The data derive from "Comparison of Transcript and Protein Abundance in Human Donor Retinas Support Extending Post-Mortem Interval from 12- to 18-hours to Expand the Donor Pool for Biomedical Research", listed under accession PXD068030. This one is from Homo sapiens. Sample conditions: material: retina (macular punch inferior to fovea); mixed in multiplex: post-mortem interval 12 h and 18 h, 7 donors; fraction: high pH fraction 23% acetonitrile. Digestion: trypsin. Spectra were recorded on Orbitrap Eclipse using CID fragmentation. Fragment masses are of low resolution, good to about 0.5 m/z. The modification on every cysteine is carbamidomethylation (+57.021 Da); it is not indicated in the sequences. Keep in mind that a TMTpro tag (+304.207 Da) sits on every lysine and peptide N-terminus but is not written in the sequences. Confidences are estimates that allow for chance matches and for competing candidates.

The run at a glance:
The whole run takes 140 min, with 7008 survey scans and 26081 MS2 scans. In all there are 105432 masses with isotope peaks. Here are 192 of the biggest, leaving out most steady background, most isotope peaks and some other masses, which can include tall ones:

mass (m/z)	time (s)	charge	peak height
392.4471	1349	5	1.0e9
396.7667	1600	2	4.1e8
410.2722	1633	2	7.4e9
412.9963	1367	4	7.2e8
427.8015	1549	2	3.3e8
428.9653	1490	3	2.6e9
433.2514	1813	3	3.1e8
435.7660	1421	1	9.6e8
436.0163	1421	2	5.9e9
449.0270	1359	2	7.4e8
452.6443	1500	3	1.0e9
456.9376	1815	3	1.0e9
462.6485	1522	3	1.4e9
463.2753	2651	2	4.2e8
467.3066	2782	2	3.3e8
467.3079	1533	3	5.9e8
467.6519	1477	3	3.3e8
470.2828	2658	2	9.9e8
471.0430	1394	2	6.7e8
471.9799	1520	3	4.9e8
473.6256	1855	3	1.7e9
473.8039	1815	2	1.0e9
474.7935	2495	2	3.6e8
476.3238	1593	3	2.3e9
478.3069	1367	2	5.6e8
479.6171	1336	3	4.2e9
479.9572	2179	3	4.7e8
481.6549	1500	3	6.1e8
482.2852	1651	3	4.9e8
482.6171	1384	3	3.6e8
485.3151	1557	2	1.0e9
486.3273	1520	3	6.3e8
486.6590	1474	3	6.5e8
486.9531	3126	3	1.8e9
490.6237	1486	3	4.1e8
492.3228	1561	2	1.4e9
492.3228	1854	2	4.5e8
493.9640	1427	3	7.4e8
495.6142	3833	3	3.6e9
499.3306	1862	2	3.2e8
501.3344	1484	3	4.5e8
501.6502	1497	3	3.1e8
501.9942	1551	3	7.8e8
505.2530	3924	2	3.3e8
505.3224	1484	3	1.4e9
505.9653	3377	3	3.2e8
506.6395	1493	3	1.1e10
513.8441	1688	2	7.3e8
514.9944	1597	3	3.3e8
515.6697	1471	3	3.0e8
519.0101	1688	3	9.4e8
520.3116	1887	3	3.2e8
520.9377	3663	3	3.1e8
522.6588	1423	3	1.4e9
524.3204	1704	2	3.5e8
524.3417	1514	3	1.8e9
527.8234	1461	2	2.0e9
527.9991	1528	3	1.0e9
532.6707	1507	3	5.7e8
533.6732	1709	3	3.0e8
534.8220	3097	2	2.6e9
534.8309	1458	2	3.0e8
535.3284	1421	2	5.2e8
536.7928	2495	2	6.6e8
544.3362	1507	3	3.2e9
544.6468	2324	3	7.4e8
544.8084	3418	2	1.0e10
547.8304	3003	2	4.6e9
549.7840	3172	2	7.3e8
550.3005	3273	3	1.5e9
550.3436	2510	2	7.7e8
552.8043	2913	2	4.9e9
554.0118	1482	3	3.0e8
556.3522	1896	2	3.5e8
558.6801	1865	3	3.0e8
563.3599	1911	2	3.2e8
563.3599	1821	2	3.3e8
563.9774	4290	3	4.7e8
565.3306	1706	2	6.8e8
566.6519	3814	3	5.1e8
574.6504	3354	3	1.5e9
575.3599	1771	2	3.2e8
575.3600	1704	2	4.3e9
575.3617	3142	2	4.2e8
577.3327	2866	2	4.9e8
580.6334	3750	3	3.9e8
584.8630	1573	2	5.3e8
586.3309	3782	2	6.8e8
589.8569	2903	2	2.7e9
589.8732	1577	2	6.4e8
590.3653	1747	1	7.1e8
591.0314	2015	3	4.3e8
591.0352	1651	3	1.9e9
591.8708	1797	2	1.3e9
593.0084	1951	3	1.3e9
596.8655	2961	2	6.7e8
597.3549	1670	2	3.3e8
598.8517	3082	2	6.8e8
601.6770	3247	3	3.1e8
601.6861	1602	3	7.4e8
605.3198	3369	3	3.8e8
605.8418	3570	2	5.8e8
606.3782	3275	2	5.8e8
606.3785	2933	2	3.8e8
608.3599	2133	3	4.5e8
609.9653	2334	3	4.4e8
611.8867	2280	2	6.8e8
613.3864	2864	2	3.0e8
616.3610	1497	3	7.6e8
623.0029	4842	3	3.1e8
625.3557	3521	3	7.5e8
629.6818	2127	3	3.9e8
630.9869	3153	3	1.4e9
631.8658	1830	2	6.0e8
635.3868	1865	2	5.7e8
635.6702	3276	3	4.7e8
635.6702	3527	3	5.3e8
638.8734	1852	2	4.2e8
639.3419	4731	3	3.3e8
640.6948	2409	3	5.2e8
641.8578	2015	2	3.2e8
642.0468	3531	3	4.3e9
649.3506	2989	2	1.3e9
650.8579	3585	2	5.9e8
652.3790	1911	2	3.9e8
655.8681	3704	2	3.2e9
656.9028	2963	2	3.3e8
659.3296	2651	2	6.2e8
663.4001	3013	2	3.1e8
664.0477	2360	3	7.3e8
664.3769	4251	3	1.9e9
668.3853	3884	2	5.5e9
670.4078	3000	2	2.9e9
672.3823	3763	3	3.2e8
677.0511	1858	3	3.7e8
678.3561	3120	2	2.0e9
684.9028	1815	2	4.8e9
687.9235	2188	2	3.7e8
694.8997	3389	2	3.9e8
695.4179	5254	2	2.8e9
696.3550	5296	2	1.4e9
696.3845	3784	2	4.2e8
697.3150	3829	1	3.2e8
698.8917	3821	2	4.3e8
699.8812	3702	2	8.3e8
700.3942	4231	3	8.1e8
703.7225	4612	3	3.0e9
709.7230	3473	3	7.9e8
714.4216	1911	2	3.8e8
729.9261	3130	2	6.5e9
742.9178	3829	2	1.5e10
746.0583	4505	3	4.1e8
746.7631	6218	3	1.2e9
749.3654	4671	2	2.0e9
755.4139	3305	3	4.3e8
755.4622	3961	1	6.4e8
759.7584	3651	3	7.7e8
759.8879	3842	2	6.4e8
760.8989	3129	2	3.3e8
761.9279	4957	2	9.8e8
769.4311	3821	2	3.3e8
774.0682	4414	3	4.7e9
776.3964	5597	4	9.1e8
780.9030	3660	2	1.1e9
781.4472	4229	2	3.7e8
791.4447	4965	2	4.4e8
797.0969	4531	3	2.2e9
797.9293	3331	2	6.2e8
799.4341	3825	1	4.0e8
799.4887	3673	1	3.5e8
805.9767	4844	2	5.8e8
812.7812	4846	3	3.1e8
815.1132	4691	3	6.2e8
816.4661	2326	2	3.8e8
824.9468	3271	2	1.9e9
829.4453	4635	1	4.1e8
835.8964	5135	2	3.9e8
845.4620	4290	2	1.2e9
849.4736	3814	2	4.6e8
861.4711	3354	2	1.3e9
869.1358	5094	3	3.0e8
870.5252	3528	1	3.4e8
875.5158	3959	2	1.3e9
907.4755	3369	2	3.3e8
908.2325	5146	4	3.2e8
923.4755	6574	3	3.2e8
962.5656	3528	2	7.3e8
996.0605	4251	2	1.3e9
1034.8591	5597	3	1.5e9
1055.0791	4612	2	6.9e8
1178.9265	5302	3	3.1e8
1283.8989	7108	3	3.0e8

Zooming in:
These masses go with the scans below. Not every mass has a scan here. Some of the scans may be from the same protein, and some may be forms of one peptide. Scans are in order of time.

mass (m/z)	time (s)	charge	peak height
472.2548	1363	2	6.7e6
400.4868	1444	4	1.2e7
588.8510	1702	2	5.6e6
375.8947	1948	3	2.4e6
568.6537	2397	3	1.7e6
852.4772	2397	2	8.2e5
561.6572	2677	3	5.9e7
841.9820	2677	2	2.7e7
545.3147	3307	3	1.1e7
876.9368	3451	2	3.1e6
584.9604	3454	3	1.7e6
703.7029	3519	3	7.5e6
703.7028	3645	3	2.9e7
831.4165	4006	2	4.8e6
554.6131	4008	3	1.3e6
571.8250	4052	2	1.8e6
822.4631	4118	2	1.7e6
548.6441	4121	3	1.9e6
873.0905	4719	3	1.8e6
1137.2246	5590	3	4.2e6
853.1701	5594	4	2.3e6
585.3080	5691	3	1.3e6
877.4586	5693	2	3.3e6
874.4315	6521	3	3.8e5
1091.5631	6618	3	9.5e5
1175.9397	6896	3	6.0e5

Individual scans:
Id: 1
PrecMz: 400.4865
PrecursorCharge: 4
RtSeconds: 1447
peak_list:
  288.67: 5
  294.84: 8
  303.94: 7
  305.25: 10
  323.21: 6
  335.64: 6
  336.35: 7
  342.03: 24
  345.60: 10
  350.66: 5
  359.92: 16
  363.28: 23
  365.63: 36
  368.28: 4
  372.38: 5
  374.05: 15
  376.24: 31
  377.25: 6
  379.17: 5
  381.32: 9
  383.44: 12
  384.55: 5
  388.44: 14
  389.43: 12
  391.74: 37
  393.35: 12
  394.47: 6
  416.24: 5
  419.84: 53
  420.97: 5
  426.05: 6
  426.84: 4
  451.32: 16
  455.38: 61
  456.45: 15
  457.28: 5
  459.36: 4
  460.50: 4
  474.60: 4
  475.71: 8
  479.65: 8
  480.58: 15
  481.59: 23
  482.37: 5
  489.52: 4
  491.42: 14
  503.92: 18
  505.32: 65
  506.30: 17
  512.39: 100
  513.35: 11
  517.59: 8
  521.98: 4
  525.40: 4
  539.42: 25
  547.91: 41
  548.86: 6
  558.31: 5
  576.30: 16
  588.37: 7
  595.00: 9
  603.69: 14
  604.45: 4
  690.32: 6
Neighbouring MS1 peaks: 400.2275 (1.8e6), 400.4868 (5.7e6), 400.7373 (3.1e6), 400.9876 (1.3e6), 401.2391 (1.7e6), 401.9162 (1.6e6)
Ions assigned: 451.32 y1 +K, 588.37 y2 +H, 294.84 y2++, 419.84 y4++ +LH, 455.38 y5++ +A, 512.39 y6++ +N, 547.91 y7++ +A, 365.63 y7+++, 376.24 b1 +A, 505.32 b2 +E, 576.30 b3 +A, 690.32 b4 +N, 345.60 b4++, 381.32 b5++ +A, 377.25 b1 isotope
Candidate: AEANALHHK [very strong]

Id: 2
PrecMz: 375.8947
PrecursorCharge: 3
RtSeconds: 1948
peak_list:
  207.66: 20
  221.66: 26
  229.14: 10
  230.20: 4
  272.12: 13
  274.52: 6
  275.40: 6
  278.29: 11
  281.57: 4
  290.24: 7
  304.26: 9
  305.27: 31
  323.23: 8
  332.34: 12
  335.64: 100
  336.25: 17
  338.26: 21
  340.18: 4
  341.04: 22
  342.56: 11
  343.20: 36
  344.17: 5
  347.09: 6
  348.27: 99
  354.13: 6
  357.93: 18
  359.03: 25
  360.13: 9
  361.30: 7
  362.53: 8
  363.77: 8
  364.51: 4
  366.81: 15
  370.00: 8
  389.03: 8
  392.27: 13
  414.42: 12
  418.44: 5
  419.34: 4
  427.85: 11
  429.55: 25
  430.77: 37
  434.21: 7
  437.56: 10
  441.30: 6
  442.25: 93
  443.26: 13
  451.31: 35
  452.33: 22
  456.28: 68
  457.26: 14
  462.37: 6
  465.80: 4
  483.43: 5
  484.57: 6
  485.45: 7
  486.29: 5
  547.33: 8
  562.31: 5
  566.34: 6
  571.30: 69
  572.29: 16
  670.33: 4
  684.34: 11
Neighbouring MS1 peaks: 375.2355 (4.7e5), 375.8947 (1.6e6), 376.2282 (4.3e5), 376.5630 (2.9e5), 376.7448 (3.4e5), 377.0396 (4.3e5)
Ions assigned: 272.12 y2 +PR, 343.20 y3 +A, 456.28 y4 +I, 229.14 y4++, 571.30 y5 +D, 684.34 y6 +L, 442.25 b1 +H, 221.66 b1++, 278.29 b2++ +L, 670.33 b3 +D, 335.64 b3++, 392.27 b4++ +I, 427.85 b5++ +A, 370.00 prec-H2O+++, 443.26 b1 isotope, 457.26 y4 isotope, 572.29 y5 isotope
Candidate: HLDIAPR [strong]

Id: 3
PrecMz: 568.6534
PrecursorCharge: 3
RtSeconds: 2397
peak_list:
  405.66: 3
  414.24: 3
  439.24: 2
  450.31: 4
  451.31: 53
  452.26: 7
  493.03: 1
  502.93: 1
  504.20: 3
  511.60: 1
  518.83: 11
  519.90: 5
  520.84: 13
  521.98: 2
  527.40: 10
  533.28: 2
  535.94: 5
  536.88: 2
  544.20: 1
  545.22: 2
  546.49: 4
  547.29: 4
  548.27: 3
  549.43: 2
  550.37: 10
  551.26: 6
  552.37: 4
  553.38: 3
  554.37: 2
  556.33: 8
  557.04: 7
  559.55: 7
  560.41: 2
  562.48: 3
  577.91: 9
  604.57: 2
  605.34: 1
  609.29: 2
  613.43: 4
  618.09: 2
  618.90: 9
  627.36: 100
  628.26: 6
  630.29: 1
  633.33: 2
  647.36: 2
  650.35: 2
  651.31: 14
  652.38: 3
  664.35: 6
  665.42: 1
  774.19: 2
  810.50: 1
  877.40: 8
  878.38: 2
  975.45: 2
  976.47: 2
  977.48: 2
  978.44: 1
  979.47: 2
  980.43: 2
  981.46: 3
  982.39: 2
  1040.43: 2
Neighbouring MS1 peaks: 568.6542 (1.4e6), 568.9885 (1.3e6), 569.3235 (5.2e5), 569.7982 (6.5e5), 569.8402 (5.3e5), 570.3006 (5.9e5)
Ions assigned: 451.31 y1 +K, 550.37 y2 +V, 664.35 y3 +N, 414.24 y4++ +Y, 527.40 y6++ +PE, 651.31 b4, 877.40 b6 +PE, 1040.43 b7 +Y, 520.84 b7++, 627.36 b9++ +NV, 647.36 y3-NH3, 577.91 y7++ or b8++, 452.26 y1 isotope, 652.38 b4 isotope, 665.42 y3 isotope, 878.38 b6 isotope
Candidate: GTSTPEYNVK [very strong]

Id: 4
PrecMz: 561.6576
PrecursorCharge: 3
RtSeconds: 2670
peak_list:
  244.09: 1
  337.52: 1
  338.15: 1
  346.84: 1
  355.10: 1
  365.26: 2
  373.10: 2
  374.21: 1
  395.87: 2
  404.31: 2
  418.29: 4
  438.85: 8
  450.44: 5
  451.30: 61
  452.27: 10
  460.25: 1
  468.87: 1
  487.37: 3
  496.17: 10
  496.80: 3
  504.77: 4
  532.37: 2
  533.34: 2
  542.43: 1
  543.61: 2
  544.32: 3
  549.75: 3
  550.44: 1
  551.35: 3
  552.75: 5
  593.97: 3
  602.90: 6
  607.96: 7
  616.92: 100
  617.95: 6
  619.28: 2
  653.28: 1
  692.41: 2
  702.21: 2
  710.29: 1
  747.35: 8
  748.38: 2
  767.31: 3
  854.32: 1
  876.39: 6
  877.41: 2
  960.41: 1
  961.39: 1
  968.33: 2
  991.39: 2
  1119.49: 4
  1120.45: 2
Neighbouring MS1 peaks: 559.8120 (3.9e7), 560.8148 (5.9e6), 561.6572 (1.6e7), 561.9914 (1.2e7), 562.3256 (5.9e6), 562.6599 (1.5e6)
Ions assigned: 451.30 y1 +K, 418.29 b1 +L, 619.28 b4 +GGS, 747.35 b5 +Q, 876.39 b6 +E, 438.85 b6++, 991.39 b7 +D, 496.17 b7++, 1119.49 b8 +Q, 616.92 b9++ +I, 487.37 b7-H2O++, 551.35 b8-H2O++, 607.96 b9-H2O++, 452.27 y1 isotope, 748.38 b5 isotope, 877.41 b6 isotope, 1120.45 b8 isotope
Candidate: LGGSQEDQIK [very strong]

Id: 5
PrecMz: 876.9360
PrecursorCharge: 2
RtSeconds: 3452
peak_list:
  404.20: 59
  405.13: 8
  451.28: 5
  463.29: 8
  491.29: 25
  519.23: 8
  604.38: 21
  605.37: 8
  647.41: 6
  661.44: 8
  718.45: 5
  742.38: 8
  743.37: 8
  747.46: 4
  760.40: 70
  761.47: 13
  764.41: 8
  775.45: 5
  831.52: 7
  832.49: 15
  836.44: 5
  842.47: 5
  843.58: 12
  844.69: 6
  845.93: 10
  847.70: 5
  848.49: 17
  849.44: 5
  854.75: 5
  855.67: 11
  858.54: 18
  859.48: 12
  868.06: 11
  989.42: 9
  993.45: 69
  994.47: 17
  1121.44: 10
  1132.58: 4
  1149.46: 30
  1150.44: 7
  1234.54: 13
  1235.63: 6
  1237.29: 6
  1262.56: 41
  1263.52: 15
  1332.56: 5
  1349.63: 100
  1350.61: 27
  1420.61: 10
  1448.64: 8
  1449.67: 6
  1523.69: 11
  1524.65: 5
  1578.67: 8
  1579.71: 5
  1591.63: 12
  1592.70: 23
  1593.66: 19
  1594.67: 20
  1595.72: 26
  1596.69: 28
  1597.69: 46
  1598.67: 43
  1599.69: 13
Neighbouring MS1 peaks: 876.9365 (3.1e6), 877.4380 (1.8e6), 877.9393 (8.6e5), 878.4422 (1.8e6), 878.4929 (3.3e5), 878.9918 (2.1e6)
Ions assigned: 404.20 y4, 519.23 y5 +D, 760.40 y7 +QI, 989.42 y9 +ND, 1149.46 y10 +C, 1262.56 y11 +L, 491.29 b1 +W, 604.38 b2 +L, 764.41 b3 +C, 993.45 b5 +ND, 1121.44 b6 +Q, 1234.54 b7 +I, 1349.63 b8 +D, 1420.61 b9 +A, 1578.67 b11 +GT, 742.38 y7-H2O, 1132.58 y10-NH3, 747.46 b3-NH3, 1332.56 b8-NH3, 463.29 a1, 868.06 prec-H2O++, 405.13 y4 isotope, 605.37 b2 isotope, 761.47 y7 isotope, 994.47 b5 isotope, 1150.44 y10 isotope, 1235.63 b7 isotope, 1263.52 y11 isotope, 1350.61 b8 isotope, 1579.71 b11 isotope
Candidate: WLCNDQIDAGTR [very strong]

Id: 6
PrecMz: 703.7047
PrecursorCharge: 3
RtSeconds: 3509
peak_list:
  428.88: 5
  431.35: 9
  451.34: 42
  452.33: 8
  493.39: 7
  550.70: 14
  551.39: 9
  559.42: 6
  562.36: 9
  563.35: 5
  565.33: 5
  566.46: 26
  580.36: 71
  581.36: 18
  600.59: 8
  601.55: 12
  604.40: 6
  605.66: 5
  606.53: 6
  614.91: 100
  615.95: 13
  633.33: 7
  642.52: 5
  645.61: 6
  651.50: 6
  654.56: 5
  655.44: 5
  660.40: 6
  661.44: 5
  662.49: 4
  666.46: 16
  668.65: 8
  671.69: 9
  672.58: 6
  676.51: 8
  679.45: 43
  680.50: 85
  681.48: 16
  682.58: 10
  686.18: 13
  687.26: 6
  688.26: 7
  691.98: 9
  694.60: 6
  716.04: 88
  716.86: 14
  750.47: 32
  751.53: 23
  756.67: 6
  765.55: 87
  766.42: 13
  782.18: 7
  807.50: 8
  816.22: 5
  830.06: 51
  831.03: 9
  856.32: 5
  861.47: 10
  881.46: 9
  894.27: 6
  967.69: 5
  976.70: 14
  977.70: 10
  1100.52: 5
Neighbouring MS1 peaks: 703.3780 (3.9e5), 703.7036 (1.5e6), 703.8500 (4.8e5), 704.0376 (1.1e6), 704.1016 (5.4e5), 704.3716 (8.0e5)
Ions assigned: 451.34 y1 +K, 580.36 y2 +E, 679.45 y3 +V, 750.47 y4 +A, 881.46 y5 +M, 604.40 b2 +WL, 856.32 b4 +HN[Deamidated], 1100.52 b6 +ED, 550.70 b6++, 614.91 b7++ +Q, 680.50 b8++ +M, 716.04 b9++ +A, 765.55 b10++ +V, 830.06 b11++ +E, 562.36 y2-H2O, 452.33 y1 isotope, 581.36 y2 isotope
Candidate: WLHN[Deamidated]EDQMAVEK [strong]

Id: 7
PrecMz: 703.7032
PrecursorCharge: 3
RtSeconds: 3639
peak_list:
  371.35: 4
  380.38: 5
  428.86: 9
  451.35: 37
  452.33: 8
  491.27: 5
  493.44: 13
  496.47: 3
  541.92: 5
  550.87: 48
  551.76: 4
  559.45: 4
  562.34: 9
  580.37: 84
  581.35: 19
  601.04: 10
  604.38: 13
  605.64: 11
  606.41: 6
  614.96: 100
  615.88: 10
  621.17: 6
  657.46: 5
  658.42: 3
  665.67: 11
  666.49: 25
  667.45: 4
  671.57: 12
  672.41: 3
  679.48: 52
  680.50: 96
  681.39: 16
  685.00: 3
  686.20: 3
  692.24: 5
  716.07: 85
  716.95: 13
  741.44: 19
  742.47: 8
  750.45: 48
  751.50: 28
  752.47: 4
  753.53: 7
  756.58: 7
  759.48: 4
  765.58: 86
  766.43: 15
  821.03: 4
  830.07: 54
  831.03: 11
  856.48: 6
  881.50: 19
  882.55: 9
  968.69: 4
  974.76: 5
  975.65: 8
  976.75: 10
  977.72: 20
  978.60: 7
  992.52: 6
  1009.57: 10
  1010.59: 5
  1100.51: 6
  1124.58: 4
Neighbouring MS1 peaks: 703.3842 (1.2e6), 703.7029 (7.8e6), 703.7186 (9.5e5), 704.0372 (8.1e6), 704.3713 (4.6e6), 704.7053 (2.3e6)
The same precursor as scan 6, but 2 min later. The peaks in common include that scan's b9++, b10++, b11++, y1, y2, y3, y4 and y5.
Ions assigned: 451.35 y1 +K, 580.37 y2 +E, 679.48 y3 +V, 750.45 y4 +A, 881.50 y5 +M, 1009.57 y6 +Q, 1124.58 y7 +D, 685.00 y9++ +N[Deamidated]E, 753.53 y10++ +H, 491.27 b1 +W, 604.38 b2 +L, 741.44 b3 +H, 371.35 b3++, 856.48 b4 +N[Deamidated], 428.86 b4++, 493.44 b5++ +E, 1100.51 b6 +D, 550.87 b6++, 614.96 b7++ +Q, 680.50 b8++ +M, 716.07 b9++ +A, 765.58 b10++ +V, 830.07 b11++ +E, 562.34 y2-H2O, 992.52 y6-NH3, 452.33 y1 isotope, 581.35 y2 isotope, 742.47 b3 isotope, 751.50 y4 isotope, 882.55 y5 isotope, 1010.59 y6 isotope
Candidate: WLHN[Deamidated]EDQMAVEK [very strong]

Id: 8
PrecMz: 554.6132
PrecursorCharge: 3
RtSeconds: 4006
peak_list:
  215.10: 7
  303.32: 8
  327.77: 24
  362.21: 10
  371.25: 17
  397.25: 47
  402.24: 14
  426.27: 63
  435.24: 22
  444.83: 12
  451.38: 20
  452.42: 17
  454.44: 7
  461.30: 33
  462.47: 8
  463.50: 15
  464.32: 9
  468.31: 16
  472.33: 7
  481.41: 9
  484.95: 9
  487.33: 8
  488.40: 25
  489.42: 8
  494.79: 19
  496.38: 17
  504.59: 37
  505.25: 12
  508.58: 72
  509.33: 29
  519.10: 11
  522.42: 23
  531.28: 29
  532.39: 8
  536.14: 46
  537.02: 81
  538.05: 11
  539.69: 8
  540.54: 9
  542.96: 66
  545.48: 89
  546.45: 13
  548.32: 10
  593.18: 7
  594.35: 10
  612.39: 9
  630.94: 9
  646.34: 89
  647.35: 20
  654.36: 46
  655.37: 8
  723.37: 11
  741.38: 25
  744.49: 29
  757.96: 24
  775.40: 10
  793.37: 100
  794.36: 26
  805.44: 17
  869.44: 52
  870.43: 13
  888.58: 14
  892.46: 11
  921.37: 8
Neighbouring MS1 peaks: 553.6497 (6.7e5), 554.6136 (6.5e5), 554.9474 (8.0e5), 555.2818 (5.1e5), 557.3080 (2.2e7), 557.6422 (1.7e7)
Ions assigned: 402.24 y3 +NIR, 531.28 y4 +E, 646.34 y5 +D, 793.37 y6 +F, 397.25 y6++, 921.37 y7 +Q, 461.30 y7++, 504.59 y8++ +S, 468.31 b1 +Y, 654.36 b2 +W, 741.38 b3 +S, 869.44 b4 +Q, 508.58 b5++ +F, 630.94 b7++ +DE, 744.49 b9++ +NI, 723.37 b3-H2O, 532.39 y4 isotope, 647.35 y5 isotope, 655.37 b2 isotope, 794.36 y6 isotope, 870.43 b4 isotope
Candidate: YWSQFDENIR [very strong]

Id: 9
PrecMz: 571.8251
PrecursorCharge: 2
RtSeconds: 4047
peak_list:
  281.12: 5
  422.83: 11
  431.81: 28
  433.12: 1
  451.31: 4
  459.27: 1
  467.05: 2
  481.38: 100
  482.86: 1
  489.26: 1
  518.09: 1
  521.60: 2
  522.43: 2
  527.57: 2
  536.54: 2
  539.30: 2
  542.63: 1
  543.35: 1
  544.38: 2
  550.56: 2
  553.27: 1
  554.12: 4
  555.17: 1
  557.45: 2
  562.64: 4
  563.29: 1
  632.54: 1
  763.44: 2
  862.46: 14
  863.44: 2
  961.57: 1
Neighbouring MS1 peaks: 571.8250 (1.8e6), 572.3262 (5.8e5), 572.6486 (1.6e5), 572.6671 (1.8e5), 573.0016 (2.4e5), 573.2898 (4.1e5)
Ions assigned: 281.12 y2 +VY, 481.38 y4 +TV, 862.46 b5, 562.64 prec-H2O++, 863.44 b5 isotope
Candidate: PPYTVVY [strong]

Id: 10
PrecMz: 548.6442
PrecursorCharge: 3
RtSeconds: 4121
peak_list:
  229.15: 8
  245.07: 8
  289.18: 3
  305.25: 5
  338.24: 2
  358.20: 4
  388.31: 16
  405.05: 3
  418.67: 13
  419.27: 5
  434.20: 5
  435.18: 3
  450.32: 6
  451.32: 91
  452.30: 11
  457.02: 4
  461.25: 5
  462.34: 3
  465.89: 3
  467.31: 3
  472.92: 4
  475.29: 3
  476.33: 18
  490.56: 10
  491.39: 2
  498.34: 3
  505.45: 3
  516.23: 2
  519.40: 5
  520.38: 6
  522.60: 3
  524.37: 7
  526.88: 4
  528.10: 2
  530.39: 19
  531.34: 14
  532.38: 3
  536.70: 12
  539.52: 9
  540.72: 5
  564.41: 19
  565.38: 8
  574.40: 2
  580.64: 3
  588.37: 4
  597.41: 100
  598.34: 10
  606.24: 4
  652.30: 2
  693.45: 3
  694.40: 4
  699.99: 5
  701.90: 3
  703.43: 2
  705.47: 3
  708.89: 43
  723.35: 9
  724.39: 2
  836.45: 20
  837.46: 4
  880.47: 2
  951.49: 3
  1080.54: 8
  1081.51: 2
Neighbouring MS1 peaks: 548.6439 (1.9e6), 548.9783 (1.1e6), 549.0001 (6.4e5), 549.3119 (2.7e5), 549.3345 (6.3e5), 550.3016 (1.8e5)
Ions assigned: 451.32 y1 +K, 564.41 y2 +L, 693.45 y3 +Q[Deamidated], 461.25 y5++ +LD, 652.30 b3 +MES, 723.35 b4 +A, 836.45 b5 +L, 418.67 b5++, 951.49 b6 +D, 476.33 b6++, 1080.54 b7 +Q[Deamidated], 597.41 b8++ +L, 452.30 y1 isotope, 724.39 b4 isotope, 837.46 b5 isotope, 1081.51 b7 isotope
Candidate: MESALDQ[Deamidated]LK [very strong]

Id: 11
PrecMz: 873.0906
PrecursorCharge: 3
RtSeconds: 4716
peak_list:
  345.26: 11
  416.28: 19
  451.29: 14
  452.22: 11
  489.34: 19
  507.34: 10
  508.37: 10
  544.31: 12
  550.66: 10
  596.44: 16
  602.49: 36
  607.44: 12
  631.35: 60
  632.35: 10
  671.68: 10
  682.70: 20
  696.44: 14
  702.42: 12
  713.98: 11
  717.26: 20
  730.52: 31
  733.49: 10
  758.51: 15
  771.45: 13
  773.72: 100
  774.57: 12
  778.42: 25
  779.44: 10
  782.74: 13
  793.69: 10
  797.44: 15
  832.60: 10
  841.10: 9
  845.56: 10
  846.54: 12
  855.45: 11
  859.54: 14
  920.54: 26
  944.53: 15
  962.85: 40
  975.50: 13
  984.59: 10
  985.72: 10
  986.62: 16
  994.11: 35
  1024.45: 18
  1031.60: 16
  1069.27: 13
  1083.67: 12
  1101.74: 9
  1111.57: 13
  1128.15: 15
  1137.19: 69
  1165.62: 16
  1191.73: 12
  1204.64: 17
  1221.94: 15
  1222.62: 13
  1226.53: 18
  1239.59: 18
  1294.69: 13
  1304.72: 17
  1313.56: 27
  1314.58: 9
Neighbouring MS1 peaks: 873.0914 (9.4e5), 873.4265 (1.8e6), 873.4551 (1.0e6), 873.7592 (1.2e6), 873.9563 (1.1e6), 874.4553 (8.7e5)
Ions assigned: 345.26 y3 +GLR, 416.28 y4 +A, 544.31 y5 +Q, 631.35 y6 +S, 778.42 y7 +F, 1024.45 y9 +DM, 1111.57 y10 +S, 1226.53 y11 +D, 1313.56 y12 +S, 713.98 y13++ +L, 944.53 y17++, 489.34 b2 +AI, 602.49 b3 +L, 730.52 b4 +Q, 859.54 b5 +E, 1031.60 b7 +N[Deamidated]G, 1191.73 b8 +C, 1304.72 b9 +L, 696.44 b10++ +S, 797.44 b12++ +DS, 920.54 b14++ +DM, 994.11 b15++ +F, 1101.74 b17++ +SQ, 1137.19 b18++ +A, 1165.62 b19++ +G, 1128.15 b18-H2O++, 632.35 y6 isotope, 779.44 y7 isotope, 1314.58 y12 isotope
Candidate: AILQEN[Deamidated]GCLSDSDMFSQAGLR [strong]

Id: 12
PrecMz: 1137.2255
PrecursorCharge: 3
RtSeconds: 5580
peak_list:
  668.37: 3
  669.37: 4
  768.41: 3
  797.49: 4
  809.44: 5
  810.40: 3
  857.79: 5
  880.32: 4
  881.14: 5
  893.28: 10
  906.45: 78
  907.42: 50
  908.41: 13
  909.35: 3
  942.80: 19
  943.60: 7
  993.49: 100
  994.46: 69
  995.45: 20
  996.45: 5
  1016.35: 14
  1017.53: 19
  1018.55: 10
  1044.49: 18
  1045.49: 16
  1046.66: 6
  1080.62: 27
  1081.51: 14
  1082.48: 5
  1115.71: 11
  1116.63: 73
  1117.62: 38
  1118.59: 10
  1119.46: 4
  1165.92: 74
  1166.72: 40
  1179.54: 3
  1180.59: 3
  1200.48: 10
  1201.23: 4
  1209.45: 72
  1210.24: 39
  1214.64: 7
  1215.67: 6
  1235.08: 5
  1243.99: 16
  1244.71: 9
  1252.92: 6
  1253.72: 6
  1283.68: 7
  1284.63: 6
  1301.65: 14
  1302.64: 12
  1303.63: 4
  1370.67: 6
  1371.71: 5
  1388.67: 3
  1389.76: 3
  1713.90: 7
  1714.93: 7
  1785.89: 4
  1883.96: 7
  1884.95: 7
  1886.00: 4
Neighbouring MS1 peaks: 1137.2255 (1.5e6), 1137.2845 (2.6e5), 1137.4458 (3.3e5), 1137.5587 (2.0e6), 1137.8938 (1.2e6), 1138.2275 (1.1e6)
Ions assigned: 809.44 y7, 906.45 y8 +P, 993.49 y9 +S, 1179.54 y11 +VS, 668.37 b3 +SYI, 797.49 b4 +E, 1017.53 b6 +GY, 1116.63 b7 +V, 1713.90 b13, 893.28 b14++ +A, 1883.96 b15 +V, 942.80 b15++, 1016.35 b16++ +F, 1165.92 b19++ +EAV, 1209.45 b20++ +S, 1301.65 b22++ +SP, 1080.62 b17++ or y10, 907.42 y8 isotope, 994.46 y9 isotope, 1018.55 b6 isotope, 1117.62 b7 isotope, 1714.93 b13 isotope, 1884.95 b15 isotope
Candidate: SYIEGYVPSQADVAVFEAVSSPPPADLCH [strong]

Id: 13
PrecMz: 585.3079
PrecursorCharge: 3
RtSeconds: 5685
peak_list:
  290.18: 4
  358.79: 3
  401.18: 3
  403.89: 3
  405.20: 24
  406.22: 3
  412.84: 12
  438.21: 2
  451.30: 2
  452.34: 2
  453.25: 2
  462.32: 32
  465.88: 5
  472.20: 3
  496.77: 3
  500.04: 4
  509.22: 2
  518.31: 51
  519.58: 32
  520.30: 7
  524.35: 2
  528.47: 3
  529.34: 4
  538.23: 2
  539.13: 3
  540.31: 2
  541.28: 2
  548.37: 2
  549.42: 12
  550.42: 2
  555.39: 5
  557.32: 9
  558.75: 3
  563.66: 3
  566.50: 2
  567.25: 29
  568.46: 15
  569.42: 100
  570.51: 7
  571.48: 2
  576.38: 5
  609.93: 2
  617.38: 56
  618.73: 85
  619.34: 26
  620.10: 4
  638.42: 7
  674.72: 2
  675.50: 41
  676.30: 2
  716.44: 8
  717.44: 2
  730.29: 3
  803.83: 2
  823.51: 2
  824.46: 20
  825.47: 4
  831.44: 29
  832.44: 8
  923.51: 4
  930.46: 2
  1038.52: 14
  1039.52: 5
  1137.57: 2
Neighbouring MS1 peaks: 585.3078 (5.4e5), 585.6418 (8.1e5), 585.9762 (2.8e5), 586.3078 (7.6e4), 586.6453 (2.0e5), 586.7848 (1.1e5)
Ions assigned: 290.18 y2 +DR, 405.20 y3 +D, 518.31 y4 +I, 617.38 y5 +V, 716.44 y6 +V, 358.79 y6++, 831.44 y7 +D, 930.46 y8 +V, 465.88 y8++, 558.75 y9++ +W, 638.42 b3 +FGE, 824.46 b4 +W, 412.84 b4++, 923.51 b5 +V, 462.32 b5++, 1038.52 b6 +D, 519.58 b6++, 1137.57 b7 +V, 569.42 b7++, 618.73 b8++ +V, 675.50 b9++ +I, 406.22 y3 isotope, 717.44 y6 isotope, 825.47 b4 isotope, 832.44 y7 isotope, 1039.52 b6 isotope
Candidate: FGEWVDVVIDDR [very strong]

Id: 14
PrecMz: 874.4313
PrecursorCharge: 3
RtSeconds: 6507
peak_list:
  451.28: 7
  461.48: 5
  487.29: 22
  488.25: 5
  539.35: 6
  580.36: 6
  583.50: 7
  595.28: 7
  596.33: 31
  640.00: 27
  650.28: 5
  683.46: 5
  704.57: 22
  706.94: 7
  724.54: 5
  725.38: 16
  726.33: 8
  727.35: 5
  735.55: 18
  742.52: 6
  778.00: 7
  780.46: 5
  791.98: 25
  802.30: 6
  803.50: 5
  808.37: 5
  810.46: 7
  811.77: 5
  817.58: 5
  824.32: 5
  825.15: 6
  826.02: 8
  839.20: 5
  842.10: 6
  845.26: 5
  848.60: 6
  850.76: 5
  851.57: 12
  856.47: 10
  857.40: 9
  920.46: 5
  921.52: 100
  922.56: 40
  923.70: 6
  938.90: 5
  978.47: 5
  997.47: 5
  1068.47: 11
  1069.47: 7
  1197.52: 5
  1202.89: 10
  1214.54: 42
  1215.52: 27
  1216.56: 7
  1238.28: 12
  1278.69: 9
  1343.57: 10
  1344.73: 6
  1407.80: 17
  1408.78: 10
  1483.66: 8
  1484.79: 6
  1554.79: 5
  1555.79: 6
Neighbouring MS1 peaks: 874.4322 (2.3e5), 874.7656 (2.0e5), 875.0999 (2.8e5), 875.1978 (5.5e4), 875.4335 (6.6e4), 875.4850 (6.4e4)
Ions assigned: 1214.54 y10, 1343.57 y11 +E, 539.35 b2 +YA, 596.33 b3 +G, 725.38 b4 +E, 921.52 b6 +PV, 1278.69 b9 +PFI, 640.00 b9++, 1407.80 b10 +E, 704.57 b10++, 1202.89 b18++, 1238.28 b19++ +A, 1197.52 y10-NH3, 1068.47 y19-H2O++, 726.33 b4 isotope, 922.56 b6 isotope, 1215.52 y10 isotope, 1344.73 y11 isotope, 1408.78 b10 isotope
Candidate: YAGEPVPFIEPPESFEFYAQ [strong]

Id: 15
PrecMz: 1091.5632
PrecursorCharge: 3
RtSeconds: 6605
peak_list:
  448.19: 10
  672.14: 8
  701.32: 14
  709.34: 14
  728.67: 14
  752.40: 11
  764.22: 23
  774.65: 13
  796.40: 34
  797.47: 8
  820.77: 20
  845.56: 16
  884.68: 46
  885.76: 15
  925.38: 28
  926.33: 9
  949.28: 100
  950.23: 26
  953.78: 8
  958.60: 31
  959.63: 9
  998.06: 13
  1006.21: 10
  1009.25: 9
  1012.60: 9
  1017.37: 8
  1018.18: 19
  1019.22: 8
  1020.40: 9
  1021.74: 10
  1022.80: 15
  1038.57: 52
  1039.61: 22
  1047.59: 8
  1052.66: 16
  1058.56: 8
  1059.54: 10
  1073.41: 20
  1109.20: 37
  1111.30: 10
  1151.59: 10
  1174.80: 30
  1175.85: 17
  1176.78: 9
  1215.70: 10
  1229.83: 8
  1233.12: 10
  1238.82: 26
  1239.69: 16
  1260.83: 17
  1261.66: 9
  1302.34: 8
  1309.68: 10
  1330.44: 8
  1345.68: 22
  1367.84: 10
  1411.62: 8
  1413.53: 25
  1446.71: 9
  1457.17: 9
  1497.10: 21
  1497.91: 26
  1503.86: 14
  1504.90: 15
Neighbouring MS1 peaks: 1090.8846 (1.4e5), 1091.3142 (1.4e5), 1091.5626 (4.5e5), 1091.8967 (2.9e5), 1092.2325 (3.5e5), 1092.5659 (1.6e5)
Ions assigned: 448.19 y4, 709.34 y7 +GGF, 796.40 y8 +S, 925.38 y9 +E, 1038.57 y10 +L, 1151.59 y11 +I, 1309.68 y13 +AS, 774.65 b5, 845.56 b6 +A, 958.60 b7 +I, 1503.86 b12, 1018.18 b17++, 1413.53 b25++, 1009.25 b17-H2O++, 1052.66 b18-H2O++, 1109.20 b19-H2O++, 1302.34 b23-H2O++, 1174.80 b20++ or b9, 797.47 y8 isotope, 926.33 y9 isotope, 959.63 b7 isotope, 1039.61 y10 isotope, 1504.90 b12 isotope
Candidate: TALALAITDSELSDEEASILESGGFSVSR [very strong]

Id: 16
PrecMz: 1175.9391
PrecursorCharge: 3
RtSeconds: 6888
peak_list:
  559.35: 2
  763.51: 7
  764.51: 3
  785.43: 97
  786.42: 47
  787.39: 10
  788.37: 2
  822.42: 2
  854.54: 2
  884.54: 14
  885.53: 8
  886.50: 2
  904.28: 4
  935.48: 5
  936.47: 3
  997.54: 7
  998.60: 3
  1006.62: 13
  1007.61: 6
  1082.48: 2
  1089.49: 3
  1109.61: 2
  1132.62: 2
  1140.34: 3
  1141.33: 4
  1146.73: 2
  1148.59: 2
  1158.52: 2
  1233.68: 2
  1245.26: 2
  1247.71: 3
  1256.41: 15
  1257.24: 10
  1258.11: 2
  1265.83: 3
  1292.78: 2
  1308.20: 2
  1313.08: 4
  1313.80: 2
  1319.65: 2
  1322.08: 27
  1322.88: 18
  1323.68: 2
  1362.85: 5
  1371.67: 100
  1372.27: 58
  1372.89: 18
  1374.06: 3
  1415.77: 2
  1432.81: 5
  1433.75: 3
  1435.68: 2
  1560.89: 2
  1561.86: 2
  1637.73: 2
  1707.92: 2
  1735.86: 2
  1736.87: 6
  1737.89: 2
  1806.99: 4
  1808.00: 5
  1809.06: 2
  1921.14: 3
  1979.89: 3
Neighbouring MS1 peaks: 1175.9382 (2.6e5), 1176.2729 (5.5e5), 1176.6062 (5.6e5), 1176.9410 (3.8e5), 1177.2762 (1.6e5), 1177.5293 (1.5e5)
Ions assigned: 559.35 y5, 785.43 y7 +PE, 884.54 y8 +V, 997.54 y9 +L, 1247.71 y11 +SY, 763.51 b4, 935.48 b6 +GD, 1006.62 b7 +A, 1432.81 b11, 1560.89 b12 +Q, 1707.92 b13 +F, 1806.99 b14 +V, 904.28 b14++, 1140.34 b18++, 1322.08 b21++ +SYL, 1371.67 b22++ +V, 1256.41 b20-H2O++, 764.51 b4 isotope, 786.42 y7 isotope, 885.53 y8 isotope, 936.47 b6 isotope, 998.60 y9 isotope, 1007.61 b7 isotope, 1433.75 b11 isotope, 1561.86 b12 isotope, 1808.00 b14 isotope
Candidate: LM[Oxidation]VVGDAPESIQFVLDEDSYLVPELDGVR [very strong]

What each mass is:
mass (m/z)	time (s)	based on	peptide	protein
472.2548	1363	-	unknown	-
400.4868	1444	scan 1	AEANALHHK	RETREG2
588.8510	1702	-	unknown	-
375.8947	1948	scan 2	HLDIAPR	SLC17A7 (or a close relative)
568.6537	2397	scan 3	GTSTPEYNVK	CAPN5
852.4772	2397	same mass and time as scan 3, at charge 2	GTSTPEYNVK	CAPN5
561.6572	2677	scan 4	LGGSQEDQIK	TALDO1
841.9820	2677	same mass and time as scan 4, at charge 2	LGGSQEDQIK	TALDO1
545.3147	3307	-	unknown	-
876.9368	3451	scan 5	WLCNDQIDAGTR	UNC45A
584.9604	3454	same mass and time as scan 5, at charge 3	WLCNDQIDAGTR	UNC45A
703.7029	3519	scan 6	WLHN[Deamidated]EDQMAVEK	TALDO1
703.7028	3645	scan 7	WLHN[Deamidated]EDQMAVEK	TALDO1
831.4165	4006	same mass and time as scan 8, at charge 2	YWSQFDENIR	RNF20
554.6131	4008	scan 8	YWSQFDENIR	RNF20
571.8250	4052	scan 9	PPYTVVY	GSTP1
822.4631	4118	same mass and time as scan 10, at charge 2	MESALDQ[Deamidated]LK	TALDO1
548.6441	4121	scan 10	MESALDQ[Deamidated]LK	TALDO1
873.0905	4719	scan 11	AILQEN[Deamidated]GCLSDSDMFSQAGLR	LRPPRC
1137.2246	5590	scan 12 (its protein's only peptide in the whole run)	SYIEGYVPSQADVAVFEAVSSPPPADLCH	EEF1B2 (rests on one peptide)
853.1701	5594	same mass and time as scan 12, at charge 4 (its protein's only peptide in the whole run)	SYIEGYVPSQADVAVFEAVSSPPPADLCH	EEF1B2 (rests on one peptide)
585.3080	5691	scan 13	FGEWVDVVIDDR	CAPN5
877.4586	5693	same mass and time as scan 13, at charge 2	FGEWVDVVIDDR	CAPN5
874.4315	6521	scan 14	YAGEPVPFIEPPESFEFYAQ	LRPPRC
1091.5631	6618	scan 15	TALALAITDSELSDEEASILESGGFSVSR	RETREG2
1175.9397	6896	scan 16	LM[Oxidation]VVGDAPESIQFVLDEDSYLVPELDGVR	VPS16

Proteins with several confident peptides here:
- Scans 1 and 15: 2 peptides of Reticulophagy regulator 2 (RETREG2, Q8NC44). These scans cover residues 249-257 and 299-327 of its 543 residues.
- Scans 3 and 13: 2 peptides of Calpain-5 (CAPN5, O15484). These scans cover residues 128-139 and 556-565 of its 640 residues.
- Scans 4, 6, 7 and 10: 3 peptides of Transaldolase (TALDO1, P37837). These scans cover residues 11-19, 72-81 and 296-307 of its 337 residues.
- Scans 11 and 14: 2 peptides of Leucine-rich PPR motif-containing protein, mitochondrial (LRPPRC, P42704). These scans cover residues 493-513 and 1365-1384 of its 1394 residues.